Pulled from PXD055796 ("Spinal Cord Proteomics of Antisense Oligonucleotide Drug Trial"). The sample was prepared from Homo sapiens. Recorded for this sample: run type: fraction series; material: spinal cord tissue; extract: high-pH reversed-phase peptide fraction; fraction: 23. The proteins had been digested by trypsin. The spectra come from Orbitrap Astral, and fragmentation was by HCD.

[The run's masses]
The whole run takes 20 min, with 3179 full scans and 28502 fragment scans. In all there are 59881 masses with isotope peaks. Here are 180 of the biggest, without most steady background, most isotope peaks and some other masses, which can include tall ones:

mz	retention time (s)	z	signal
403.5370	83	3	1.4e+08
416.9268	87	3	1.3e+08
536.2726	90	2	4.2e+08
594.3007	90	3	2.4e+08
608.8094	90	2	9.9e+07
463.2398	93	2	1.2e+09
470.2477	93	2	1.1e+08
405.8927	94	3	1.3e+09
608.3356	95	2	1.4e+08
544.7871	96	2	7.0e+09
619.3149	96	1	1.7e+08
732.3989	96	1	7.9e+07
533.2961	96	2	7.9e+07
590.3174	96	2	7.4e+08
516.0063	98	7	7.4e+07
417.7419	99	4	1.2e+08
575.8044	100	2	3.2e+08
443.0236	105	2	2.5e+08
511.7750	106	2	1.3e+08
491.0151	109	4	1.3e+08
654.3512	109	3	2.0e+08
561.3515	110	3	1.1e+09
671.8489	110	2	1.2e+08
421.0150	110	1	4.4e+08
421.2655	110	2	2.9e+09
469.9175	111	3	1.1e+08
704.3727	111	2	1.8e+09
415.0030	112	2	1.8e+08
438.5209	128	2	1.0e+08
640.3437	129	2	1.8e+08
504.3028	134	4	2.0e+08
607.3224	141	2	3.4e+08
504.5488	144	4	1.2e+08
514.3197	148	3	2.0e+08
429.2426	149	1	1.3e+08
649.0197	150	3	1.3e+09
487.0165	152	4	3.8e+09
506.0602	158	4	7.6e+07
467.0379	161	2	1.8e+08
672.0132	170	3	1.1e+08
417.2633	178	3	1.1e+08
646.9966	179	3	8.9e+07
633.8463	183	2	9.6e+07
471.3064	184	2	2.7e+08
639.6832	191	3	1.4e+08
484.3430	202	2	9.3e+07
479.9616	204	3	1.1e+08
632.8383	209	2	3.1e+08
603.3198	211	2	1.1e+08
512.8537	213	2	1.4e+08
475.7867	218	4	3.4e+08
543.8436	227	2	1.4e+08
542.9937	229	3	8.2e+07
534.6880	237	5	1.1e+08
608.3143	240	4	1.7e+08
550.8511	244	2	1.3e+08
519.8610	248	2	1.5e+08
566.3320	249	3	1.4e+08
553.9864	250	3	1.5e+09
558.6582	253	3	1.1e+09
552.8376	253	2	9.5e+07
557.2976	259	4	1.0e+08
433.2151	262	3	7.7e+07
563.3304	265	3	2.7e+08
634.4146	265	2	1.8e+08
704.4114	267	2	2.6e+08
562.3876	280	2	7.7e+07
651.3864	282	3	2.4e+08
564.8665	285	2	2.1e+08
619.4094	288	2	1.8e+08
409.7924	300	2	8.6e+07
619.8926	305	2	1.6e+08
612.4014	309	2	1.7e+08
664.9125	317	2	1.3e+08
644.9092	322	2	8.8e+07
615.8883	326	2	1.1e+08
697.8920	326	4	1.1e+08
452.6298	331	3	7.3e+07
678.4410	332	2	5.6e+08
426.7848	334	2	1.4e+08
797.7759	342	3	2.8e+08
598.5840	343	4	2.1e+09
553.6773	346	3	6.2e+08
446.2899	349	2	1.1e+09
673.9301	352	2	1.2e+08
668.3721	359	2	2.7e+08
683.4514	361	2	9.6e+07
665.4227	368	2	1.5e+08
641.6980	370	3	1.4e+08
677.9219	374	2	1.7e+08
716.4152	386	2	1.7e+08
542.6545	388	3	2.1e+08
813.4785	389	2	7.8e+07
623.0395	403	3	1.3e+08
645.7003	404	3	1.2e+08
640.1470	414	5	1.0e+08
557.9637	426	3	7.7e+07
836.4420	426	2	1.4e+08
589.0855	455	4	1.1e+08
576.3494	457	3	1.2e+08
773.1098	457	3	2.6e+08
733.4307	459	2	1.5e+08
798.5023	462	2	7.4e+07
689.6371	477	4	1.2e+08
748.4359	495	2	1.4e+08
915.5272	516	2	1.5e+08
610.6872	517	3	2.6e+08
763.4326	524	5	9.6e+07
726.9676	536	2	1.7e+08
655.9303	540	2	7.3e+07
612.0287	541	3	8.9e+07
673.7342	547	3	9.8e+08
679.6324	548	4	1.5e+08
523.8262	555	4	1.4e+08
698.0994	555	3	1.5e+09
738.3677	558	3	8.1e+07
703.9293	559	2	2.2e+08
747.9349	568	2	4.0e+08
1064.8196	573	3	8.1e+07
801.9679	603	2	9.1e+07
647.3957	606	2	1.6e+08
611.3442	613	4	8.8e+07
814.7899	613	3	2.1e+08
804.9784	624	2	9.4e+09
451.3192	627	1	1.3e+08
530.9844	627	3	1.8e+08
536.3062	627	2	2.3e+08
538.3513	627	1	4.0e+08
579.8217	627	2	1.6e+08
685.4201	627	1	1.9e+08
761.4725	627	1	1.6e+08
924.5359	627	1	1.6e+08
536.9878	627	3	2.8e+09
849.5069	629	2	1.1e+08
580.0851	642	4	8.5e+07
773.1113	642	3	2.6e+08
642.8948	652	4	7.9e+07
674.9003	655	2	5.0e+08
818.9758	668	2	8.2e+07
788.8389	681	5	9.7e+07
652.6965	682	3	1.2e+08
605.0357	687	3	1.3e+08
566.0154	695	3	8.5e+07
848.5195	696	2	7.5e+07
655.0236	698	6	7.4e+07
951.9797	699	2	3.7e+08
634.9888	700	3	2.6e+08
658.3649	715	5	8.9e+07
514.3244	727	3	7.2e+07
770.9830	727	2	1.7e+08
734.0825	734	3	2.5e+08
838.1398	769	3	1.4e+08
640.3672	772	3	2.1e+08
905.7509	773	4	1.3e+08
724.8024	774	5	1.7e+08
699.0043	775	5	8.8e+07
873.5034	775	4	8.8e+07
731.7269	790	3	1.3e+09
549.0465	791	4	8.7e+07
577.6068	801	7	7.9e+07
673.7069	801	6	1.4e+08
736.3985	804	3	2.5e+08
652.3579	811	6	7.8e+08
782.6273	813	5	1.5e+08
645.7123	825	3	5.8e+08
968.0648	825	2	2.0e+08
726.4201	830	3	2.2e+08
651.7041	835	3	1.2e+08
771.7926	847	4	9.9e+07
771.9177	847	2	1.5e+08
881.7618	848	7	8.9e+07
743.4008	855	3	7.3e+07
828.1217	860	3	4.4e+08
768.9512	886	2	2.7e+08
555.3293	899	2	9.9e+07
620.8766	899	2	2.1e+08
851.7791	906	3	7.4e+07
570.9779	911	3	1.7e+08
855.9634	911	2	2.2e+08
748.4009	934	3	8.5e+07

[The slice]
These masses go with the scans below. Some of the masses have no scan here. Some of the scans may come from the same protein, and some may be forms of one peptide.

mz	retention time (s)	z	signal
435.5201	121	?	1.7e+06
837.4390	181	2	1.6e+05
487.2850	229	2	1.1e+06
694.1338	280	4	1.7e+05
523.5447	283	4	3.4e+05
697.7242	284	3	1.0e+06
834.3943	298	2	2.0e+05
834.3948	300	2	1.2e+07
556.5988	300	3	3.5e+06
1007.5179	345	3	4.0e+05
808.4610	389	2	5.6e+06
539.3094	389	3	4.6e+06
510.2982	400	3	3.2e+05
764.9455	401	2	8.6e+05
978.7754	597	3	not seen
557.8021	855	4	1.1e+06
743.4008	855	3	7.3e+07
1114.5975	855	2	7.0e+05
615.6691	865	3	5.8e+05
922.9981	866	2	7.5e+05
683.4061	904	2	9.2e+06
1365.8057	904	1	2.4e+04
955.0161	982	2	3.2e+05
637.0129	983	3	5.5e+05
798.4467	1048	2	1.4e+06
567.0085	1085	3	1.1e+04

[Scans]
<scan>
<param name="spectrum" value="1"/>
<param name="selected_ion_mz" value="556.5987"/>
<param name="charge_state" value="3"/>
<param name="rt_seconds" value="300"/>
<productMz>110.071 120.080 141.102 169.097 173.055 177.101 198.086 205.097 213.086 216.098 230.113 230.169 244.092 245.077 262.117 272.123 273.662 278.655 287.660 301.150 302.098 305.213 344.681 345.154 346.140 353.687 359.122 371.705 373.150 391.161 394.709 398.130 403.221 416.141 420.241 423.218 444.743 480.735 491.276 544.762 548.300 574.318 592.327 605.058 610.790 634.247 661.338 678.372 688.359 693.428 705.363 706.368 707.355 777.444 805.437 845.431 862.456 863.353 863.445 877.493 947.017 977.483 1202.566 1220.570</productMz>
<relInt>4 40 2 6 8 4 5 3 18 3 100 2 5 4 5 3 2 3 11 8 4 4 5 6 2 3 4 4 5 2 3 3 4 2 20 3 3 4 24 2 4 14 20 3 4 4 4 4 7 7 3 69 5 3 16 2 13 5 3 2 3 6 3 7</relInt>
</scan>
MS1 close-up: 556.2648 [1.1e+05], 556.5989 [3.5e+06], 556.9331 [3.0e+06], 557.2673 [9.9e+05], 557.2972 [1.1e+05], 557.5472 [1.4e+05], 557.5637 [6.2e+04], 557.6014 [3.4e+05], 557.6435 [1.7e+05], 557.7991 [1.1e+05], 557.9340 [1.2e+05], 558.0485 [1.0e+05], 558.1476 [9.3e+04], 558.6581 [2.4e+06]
Fragment matches:
120.080: F immonium
141.102: int(AP-CO)
169.097: int(AP)
173.055: int(GD)
177.101: int(GF-CO)
198.086: int(TN-H2O)
205.097: int(GF)
213.086: y2-NH3
216.098: int(TN)
230.113: y2
244.092: int(EGG)
245.077: int(DE)
262.117: int(GGF)
272.123: int(VGD)
301.150: y3
302.098: int(GDE)
305.213: intact tag
359.122: int(GDEG)
391.161: int(EGGF)
420.241: b1
491.276: b2
574.318: b3-H2O
592.327: b3
678.372: a4
688.359: b4-H2O
706.368: b4
777.444: a5
805.437: b5
845.431: b6-NH3
862.456: b6
863.353: y9
977.483: b7
1202.566: b10-H2O
1220.570: b10
Best hit: [TMTpro]-DATNVGDEGGFAPN
Confidence: 99%
Source protein: Alpha-enolase (ENO1, P06733) (or a close relative)

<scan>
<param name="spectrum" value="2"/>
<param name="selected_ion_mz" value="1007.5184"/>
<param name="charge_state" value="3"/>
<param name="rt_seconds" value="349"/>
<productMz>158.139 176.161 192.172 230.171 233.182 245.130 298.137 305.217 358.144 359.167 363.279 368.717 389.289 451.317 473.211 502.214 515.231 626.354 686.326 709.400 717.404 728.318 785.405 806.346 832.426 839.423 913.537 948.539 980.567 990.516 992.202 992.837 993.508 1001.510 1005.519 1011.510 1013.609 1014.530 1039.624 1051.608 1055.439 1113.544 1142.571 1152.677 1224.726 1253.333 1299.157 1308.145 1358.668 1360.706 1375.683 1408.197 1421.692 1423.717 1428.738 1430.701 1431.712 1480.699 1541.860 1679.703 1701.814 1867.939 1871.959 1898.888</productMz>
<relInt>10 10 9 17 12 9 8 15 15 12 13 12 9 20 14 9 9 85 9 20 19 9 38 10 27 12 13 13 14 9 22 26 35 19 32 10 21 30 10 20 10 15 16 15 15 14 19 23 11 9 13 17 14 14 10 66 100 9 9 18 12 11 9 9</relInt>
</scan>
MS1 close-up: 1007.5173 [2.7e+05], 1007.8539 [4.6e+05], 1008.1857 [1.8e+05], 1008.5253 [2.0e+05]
Fragment matches:
451.317: y1
709.400: y3
717.404: b4-H2O
993.508: b6
1001.510: prec-H2O+++
1005.519: y12-H2O++
1014.530: y12++
1299.157: y17-H2O++
1308.145: y17++
1541.860: y8
Best hit: [TMTpro]-TETVEEPMEEEEAAK[TMTpro]EEK[TMTpro]
Confidence: 90%
Source protein: Endoplasmin (HSP90B1, P14625)

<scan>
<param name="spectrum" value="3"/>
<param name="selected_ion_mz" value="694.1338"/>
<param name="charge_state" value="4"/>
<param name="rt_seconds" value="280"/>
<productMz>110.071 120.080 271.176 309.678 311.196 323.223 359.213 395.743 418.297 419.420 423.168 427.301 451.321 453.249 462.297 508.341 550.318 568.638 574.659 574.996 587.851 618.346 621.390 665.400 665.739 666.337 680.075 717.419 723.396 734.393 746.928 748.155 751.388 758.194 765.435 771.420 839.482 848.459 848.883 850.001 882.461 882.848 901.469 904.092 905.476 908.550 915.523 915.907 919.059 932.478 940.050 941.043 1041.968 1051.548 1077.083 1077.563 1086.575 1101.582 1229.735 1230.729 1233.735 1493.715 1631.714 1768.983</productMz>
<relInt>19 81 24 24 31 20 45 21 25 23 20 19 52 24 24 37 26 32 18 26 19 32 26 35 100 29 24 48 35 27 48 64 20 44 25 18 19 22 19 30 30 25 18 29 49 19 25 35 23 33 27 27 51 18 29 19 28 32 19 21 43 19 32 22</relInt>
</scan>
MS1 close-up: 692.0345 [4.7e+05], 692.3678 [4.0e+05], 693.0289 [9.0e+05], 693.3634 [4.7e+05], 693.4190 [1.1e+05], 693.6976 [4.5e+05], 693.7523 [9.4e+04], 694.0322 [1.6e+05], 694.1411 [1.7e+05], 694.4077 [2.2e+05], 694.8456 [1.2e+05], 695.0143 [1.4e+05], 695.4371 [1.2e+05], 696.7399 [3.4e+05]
Fragment matches:
120.080: F immonium
311.196: y3++
451.321: y1
462.297: a2
508.341: y2
574.659: y12+++
574.996: y12+++ 13C
618.346: b4
621.390: y3
717.419: b5
848.459: b6
905.476: b7
1077.083: b17++
Best hit: [TMTpro]-GQAGVMGFP[Oxidation]GP[Oxidation]K[TMTpro]GAAGEP[Oxidation]GK[TMTpro]
Confidence: 35%
Source protein: Collagen alpha-1(I) chain (COL1A1, P02452), if the peptide is right

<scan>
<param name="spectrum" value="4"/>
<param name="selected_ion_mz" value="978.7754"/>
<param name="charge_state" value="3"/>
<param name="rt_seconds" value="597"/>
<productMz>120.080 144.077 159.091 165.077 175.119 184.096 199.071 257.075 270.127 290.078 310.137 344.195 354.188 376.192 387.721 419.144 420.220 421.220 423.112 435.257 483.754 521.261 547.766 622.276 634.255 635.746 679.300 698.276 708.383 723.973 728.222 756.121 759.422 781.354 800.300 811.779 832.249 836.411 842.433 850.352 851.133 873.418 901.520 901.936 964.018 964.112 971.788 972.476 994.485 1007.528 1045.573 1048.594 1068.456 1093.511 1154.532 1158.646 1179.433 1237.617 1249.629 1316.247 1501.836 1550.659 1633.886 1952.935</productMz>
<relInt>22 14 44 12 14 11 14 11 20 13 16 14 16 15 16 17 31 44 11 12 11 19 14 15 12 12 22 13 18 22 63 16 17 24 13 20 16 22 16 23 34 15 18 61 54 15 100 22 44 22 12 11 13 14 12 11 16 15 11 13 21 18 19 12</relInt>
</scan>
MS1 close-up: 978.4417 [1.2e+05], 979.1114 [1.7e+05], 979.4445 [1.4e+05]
Fragment matches:
159.091: W immonium
175.119: y1
420.220: y4
622.276: y6
679.300: y7
836.411: b4
994.485: y10
1093.511: b6
1550.659: b9-H2O
Best hit: [TMTpro]-ELC[Carbamidomethyl]EQEC[Carbamidomethyl]EWEEITITGSDGSTR picked at isotope +1
Confidence: 90%
Source protein: Desmoplakin (DSP, P15924)

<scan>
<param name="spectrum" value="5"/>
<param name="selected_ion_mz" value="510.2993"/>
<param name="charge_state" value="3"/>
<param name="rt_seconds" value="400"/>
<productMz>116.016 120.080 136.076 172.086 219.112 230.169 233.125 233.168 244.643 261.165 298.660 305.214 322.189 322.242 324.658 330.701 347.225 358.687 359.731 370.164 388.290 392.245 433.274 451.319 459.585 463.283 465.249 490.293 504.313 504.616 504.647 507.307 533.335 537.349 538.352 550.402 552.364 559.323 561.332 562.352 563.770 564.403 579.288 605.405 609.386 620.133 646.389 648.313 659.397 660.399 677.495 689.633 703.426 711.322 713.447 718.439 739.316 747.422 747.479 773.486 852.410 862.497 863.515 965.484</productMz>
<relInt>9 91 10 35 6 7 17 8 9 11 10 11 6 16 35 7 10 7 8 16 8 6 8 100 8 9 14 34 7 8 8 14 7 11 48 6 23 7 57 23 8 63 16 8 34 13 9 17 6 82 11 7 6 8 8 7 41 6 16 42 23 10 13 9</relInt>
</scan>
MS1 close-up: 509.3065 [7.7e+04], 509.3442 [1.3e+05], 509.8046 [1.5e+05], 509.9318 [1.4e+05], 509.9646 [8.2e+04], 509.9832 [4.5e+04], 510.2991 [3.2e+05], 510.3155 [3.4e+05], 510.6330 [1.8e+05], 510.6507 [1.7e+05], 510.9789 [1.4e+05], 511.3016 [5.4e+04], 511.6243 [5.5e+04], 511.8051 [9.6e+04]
Fragment matches:
305.214: intact tag
451.319: y1
465.249: b1
564.403: y2
579.288: b2
677.495: y3
711.322: a3
739.316: b3
852.410: b4
965.484: b5
Best hit: [TMTpro]-C[Carbamidomethyl]NC[Carbamidomethyl]LLLK[TMTpro]
Confidence: 99%
Source protein: Alpha-enolase (ENO1, P06733) (or a close relative)

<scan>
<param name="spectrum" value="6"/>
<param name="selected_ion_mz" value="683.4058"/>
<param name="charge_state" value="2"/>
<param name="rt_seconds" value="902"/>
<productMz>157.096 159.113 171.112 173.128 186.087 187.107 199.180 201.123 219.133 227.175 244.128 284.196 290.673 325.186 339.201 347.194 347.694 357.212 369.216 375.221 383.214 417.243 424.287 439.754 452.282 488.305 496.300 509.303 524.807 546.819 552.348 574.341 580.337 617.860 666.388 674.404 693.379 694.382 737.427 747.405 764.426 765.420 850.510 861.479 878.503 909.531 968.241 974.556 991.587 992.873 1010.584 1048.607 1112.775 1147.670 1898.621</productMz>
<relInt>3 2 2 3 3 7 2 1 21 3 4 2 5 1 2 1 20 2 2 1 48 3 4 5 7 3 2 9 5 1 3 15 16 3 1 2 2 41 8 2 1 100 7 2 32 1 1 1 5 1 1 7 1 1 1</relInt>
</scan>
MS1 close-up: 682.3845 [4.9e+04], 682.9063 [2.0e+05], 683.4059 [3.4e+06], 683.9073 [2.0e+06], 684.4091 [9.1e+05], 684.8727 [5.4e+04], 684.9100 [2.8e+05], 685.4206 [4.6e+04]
Fragment matches:
157.096: int(GV)
159.113: int(VS-CO)
171.112: int(LG)
186.087: int(AN)
187.107: int(VS)
199.180: int(IL-CO)
201.123: y2-H2O
219.133: y2
227.175: int(IL)
244.128: int(GVS)
284.196: int(ILG)
357.212: y4-H2O
375.221: y4
424.287: a1
452.282: b1
488.305: y5
509.303: b2
552.348: a3
580.337: b3
666.388: a4
674.404: prec-H2O++
694.382: b4
737.427: a5
747.405: b5-H2O
765.420: b5
850.510: a6
861.479: b6-NH3
878.503: b6
974.556: b7-NH3
991.587: b7
1048.607: b8
1147.670: b9
Best hit: [TMTpro]-FGANAILGVSL
Confidence: 99%
Source protein: Alpha-enolase (ENO1, P06733) (or a close relative)

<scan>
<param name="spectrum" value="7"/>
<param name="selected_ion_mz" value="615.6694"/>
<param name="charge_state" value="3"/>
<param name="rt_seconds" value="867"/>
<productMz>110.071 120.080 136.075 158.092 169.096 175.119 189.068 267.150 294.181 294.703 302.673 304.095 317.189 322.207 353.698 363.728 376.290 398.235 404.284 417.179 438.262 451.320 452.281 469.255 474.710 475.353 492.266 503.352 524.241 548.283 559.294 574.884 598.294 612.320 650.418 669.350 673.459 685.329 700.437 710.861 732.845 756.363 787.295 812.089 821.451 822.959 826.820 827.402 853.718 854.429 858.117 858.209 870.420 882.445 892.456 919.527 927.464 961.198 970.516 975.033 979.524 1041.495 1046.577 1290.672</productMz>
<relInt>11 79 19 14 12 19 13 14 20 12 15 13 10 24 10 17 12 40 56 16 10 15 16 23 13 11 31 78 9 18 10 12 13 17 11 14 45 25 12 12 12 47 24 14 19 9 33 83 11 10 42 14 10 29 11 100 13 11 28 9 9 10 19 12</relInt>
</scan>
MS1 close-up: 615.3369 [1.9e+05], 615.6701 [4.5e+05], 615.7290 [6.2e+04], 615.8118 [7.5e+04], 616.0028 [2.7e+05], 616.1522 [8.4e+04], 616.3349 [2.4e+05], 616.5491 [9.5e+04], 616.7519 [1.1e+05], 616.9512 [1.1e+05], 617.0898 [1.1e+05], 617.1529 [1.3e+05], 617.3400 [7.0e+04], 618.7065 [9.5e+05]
Fragment matches:
120.080: F immonium
158.092: y1-NH3
175.119: y1
189.068: int(GM)
304.095: int(GMD)
376.290: a1
404.284: b1
417.179: int(IGMD)
469.255: y3
475.353: a2
503.352: b2
598.294: y4
673.459: b4
685.329: y5
756.363: y6
827.402: y7
919.527: b6
1041.495: y9
Best hit: [TMTpro]-VVIGMDVAASEFFR
Confidence: 99%
Source protein: Alpha-enolase (ENO1, P06733)

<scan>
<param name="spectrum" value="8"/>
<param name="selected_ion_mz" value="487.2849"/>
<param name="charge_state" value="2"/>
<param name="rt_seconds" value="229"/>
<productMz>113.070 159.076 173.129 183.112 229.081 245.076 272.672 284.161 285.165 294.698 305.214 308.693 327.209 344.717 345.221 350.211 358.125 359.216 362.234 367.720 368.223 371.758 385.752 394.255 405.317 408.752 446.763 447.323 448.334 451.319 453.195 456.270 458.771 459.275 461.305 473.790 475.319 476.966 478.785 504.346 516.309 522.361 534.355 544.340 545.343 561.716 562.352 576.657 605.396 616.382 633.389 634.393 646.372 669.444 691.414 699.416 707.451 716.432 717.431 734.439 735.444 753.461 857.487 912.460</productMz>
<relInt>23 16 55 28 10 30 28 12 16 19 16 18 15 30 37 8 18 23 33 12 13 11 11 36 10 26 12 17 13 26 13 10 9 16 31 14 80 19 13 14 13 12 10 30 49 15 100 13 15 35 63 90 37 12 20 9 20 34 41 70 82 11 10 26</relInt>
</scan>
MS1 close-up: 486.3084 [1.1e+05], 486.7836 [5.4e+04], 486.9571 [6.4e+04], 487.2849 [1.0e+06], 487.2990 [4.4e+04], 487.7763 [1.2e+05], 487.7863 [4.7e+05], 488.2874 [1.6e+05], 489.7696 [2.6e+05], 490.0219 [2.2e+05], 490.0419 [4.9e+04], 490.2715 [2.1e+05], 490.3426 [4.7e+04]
Fragment matches: -
Best hit: unassigned

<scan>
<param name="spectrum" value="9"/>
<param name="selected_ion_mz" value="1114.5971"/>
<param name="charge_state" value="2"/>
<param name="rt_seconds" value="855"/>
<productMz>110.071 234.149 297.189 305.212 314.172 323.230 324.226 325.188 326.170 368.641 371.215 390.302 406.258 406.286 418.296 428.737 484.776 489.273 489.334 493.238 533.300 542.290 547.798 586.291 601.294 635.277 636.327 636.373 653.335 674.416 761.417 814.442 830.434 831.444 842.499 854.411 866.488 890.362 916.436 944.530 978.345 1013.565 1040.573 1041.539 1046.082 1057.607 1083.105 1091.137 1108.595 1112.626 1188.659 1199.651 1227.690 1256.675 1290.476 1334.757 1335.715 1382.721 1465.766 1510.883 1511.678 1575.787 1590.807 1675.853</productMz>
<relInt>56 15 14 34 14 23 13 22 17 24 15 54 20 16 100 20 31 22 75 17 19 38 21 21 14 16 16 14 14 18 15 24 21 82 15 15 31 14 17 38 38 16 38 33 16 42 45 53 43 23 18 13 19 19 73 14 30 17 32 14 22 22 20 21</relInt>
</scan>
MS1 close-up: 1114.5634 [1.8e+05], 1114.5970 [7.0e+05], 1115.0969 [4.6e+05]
Fragment matches:
305.212: intact tag
324.226: int(ILP)
325.188: int(PVGA)
390.302: a1
418.296: b1
489.334: b2
636.373: b3
831.444: y8
944.530: y9
1040.573: y10-NH3
1057.607: y10
1188.659: y11
1335.715: y12
1575.787: y14-NH3
1675.853: y15-CH4SO
Best hit: [TMTpro]-LAM[Oxidation]QEFMILPVGAANFR
Confidence: 99%
Source protein: Alpha-enolase (ENO1, P06733)

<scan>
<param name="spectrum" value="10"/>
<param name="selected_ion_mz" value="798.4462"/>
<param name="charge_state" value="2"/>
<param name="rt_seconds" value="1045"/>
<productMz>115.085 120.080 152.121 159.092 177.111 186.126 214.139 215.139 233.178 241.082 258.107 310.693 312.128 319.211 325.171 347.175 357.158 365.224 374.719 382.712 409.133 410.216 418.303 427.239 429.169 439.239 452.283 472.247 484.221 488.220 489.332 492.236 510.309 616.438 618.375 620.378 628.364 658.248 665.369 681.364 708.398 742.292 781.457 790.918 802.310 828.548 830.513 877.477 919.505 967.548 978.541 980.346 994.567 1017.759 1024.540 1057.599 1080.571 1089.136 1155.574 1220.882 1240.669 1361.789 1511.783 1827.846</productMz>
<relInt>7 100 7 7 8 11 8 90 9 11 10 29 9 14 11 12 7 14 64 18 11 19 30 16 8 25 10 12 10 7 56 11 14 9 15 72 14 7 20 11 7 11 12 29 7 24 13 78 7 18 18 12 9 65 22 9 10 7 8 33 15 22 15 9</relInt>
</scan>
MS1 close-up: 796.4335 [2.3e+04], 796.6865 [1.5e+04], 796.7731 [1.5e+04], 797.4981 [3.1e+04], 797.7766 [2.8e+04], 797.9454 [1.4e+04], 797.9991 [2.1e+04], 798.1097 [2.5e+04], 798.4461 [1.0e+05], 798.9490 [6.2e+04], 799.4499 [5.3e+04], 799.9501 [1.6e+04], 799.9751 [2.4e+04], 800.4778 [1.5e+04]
Fragment matches:
120.080: F immonium
215.139: y2
418.303: b1
489.332: b2
620.378: b3
877.477: b5
1024.540: b6
1155.574: b7
Best hit: [TMTpro]-LAMQEFMILPV
Confidence: 99%
Source protein: Alpha-enolase (ENO1, P06733) (or a close relative)

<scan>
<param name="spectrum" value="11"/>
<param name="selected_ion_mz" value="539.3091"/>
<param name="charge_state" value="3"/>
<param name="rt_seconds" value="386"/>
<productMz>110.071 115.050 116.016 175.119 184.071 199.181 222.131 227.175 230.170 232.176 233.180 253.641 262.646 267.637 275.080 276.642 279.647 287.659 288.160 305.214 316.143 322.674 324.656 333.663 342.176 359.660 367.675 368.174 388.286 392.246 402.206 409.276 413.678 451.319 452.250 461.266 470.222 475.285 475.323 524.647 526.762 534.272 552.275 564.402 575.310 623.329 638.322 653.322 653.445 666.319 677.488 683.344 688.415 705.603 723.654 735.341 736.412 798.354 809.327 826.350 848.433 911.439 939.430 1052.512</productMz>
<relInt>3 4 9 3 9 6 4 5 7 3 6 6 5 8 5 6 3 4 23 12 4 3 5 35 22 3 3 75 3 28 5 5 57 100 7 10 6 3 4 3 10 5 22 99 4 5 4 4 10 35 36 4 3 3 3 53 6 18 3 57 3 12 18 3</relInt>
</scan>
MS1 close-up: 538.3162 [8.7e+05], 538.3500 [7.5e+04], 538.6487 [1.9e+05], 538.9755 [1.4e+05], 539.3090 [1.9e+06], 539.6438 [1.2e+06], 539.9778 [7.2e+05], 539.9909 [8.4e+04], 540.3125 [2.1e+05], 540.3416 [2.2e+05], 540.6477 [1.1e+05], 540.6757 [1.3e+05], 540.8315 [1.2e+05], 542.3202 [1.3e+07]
Compared with scan 5, this peptide measures about 87.03 Da heavier. Shared peaks include that scan's y1, y2 and y3. Shifted by that mass: scan 5's b1 to 552.275 (b2 here), b2 to 666.319 (b3 here), b3 to 826.350 (b4 here), b4 to 939.430 (b5 here), b5 to 1052.512 (b6 here).
Fragment matches:
199.181: int(LL-CO)
227.175: int(LL)
275.080: int(C[Carbamidomethyl]N)
305.214: intact tag
392.246: b1
451.319: y1
552.275: b2
564.402: y2
638.322: a3
666.319: b3
677.488: y3
798.354: a4
809.327: b4-NH3
826.350: b4
911.439: a5
939.430: b5
1052.512: b6
Best hit: [TMTpro]-SC[Carbamidomethyl]NC[Carbamidomethyl]LLLK[TMTpro]
Confidence: 99%
Source protein: Alpha-enolase (ENO1, P06733)

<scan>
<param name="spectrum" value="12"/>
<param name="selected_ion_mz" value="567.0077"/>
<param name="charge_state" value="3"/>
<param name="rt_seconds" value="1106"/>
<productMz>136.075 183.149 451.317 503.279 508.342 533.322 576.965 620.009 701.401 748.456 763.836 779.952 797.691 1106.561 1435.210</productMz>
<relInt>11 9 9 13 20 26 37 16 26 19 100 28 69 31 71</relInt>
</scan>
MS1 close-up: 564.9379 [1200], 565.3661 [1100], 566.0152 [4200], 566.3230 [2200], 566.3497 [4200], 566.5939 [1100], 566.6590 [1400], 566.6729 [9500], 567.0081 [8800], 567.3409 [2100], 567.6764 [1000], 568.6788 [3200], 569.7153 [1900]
Fragment matches: -
Best hit: no reliable match

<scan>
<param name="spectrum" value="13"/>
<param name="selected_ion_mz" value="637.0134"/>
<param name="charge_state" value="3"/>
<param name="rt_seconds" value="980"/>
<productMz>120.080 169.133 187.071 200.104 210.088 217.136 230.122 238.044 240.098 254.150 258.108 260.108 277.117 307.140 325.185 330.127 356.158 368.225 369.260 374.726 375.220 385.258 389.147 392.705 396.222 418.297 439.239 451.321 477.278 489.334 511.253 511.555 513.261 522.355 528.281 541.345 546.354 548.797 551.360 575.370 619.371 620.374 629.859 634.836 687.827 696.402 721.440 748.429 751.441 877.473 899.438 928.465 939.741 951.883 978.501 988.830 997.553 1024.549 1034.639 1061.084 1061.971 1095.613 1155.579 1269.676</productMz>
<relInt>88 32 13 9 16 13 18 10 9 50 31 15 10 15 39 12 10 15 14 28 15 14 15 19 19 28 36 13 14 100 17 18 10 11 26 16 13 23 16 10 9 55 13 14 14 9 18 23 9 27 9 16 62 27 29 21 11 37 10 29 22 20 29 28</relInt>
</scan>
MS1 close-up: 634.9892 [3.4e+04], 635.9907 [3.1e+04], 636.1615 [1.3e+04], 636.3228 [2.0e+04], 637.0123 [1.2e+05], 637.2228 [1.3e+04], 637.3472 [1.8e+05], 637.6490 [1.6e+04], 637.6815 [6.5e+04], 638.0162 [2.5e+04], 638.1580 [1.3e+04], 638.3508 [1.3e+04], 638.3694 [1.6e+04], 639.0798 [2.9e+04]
Compared with scan 10, this peptide measures about 313.14 Da heavier. Shared peaks include scan 10's b1, b2, b3, b5, b6 and b7. Shifted by that mass: scan 10's y2 to 528.281 (y6 here).
Fragment matches:
120.080: F immonium
187.071: y2-NH3
200.104: int(GAA)
254.150: int(PVG)
258.108: y3-NH3
325.185: int(PVGA)
389.147: int(MQE)
396.222: int(PVGAA)
418.297: b1
489.334: b2
511.253: y6-NH3
528.281: y6
620.374: b3
748.429: b4
877.473: b5
1024.549: b6
1155.579: b7
Best hit: [TMTpro]-LAMQEFMILPVGAAN
Confidence: 99%
Source protein: Alpha-enolase (ENO1, P06733)

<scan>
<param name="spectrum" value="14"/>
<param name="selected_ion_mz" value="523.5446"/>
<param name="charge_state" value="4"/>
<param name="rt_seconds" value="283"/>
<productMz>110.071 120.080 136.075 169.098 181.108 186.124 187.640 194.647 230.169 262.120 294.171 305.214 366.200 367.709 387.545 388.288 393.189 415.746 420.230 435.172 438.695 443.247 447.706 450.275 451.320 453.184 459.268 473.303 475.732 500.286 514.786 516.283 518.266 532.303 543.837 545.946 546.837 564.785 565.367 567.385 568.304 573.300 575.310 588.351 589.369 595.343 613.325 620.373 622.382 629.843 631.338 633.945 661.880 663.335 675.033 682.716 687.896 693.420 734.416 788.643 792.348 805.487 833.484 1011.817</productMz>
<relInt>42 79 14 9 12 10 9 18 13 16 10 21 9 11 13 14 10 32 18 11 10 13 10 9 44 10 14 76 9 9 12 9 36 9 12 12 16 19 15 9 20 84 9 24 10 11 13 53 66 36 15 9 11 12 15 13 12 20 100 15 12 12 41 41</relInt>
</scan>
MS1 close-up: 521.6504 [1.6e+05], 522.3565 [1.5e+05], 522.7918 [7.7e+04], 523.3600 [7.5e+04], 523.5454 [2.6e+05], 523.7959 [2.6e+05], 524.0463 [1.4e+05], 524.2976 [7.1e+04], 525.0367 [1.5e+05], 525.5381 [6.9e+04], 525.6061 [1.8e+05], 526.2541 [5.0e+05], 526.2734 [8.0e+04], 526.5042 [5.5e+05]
Fragment matches:
110.071: H immonium
120.080: F immonium
262.120: int(FN)
305.214: intact tag
415.746: y5++
420.230: y10+++
451.320: y1
459.268: y6++
473.303: b2
516.283: y8++
564.785: y9-NH3++
565.367: y2
573.300: y9++
620.373: b3
622.382: y3
629.843: y10++
693.420: y4
734.416: b4
805.487: a5
833.484: b5
Best hit: [TMTpro]-PAFNVINGGSHAGNK[TMTpro]
Confidence: 99%
Source protein: Alpha-enolase (ENO1, P06733) (or a close relative)

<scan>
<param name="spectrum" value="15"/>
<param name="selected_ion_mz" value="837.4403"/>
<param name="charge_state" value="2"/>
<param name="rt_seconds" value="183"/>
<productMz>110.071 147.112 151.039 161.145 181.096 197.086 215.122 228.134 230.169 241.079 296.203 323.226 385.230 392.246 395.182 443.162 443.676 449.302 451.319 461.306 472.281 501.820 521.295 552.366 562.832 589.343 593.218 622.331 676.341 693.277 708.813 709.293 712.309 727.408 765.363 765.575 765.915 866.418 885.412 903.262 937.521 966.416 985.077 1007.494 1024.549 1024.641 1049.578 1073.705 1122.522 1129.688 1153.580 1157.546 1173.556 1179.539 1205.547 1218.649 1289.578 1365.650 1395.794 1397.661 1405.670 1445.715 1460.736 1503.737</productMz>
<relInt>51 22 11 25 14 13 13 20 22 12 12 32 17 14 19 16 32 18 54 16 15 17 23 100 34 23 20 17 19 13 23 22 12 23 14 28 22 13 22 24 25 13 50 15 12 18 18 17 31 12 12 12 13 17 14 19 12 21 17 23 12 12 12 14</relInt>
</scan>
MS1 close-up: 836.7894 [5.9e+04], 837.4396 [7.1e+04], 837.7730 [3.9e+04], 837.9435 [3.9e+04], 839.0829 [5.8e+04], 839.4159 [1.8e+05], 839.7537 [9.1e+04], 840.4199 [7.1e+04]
Fragment matches:
392.246: b1
451.319: y1
521.295: b2
552.366: y2
622.331: a3
765.363: b4
1007.494: b6
1024.549: y6
1122.522: b7
1153.580: y7
1205.547: b8-H2O
Best hit: [TMTpro]-SEEDELDTK[TMTpro]
Confidence: 99%
Source protein: Astrocytic phosphoprotein PEA-15 (PEA15, Q15121)

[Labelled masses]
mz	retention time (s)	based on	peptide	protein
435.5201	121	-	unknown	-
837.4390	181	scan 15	[TMTpro]-SEEDELDTK[TMTpro]	PEA15
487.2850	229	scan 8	unknown	-
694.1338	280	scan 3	[TMTpro]-GQAGVMGFP[Oxidation]GP[Oxidation]K[TMTpro]GAAGEP[Oxidation]GK[TMTpro] (only a guess)	COL1A1, if the peptide is right
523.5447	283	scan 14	[TMTpro]-PAFNVINGGSHAGNK[TMTpro]	ENO1 (or a close relative)
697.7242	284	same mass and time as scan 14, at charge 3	[TMTpro]-PAFNVINGGSHAGNK[TMTpro]	ENO1 (or a close relative)
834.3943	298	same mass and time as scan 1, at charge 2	[TMTpro]-DATNVGDEGGFAPN	ENO1 (or a close relative)
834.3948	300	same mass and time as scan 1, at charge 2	[TMTpro]-DATNVGDEGGFAPN	ENO1 (or a close relative)
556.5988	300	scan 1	[TMTpro]-DATNVGDEGGFAPN	ENO1 (or a close relative)
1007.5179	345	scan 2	[TMTpro]-TETVEEPMEEEEAAK[TMTpro]EEK[TMTpro]	HSP90B1
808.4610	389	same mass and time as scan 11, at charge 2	[TMTpro]-SC[Carbamidomethyl]NC[Carbamidomethyl]LLLK[TMTpro]	ENO1
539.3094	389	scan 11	[TMTpro]-SC[Carbamidomethyl]NC[Carbamidomethyl]LLLK[TMTpro]	ENO1
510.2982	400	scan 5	[TMTpro]-C[Carbamidomethyl]NC[Carbamidomethyl]LLLK[TMTpro]	ENO1 (or a close relative)
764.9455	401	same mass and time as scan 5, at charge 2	[TMTpro]-C[Carbamidomethyl]NC[Carbamidomethyl]LLLK[TMTpro]	ENO1 (or a close relative)
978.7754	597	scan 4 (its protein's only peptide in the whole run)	[TMTpro]-ELC[Carbamidomethyl]EQEC[Carbamidomethyl]EWEEITITGSDGSTR picked at isotope +1	DSP (rests on one peptide)
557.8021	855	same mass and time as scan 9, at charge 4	[TMTpro]-LAM[Oxidation]QEFMILPVGAANFR	ENO1
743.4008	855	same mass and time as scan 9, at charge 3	[TMTpro]-LAM[Oxidation]QEFMILPVGAANFR	ENO1
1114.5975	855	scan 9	[TMTpro]-LAM[Oxidation]QEFMILPVGAANFR	ENO1
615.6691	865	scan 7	[TMTpro]-VVIGMDVAASEFFR	ENO1
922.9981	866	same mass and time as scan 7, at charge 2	[TMTpro]-VVIGMDVAASEFFR	ENO1
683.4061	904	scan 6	[TMTpro]-FGANAILGVSL	ENO1 (or a close relative)
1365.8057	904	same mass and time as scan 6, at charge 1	[TMTpro]-FGANAILGVSL	ENO1 (or a close relative)
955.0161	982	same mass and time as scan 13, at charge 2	[TMTpro]-LAMQEFMILPVGAAN	ENO1
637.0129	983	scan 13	[TMTpro]-LAMQEFMILPVGAAN	ENO1
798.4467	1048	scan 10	[TMTpro]-LAMQEFMILPV	ENO1 (or a close relative)
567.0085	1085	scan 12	unknown	-

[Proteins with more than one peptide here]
- Scans 1, 5, 6, 7, 9, 10, 11, 13 and 14: 9 peptides of Alpha-enolase (ENO1, P06733). These scans cover residues 106-116, 148-179, 203-216, 240-253 and 336-343 of its 434 residues. 5 of the peptides could also come from a close relative.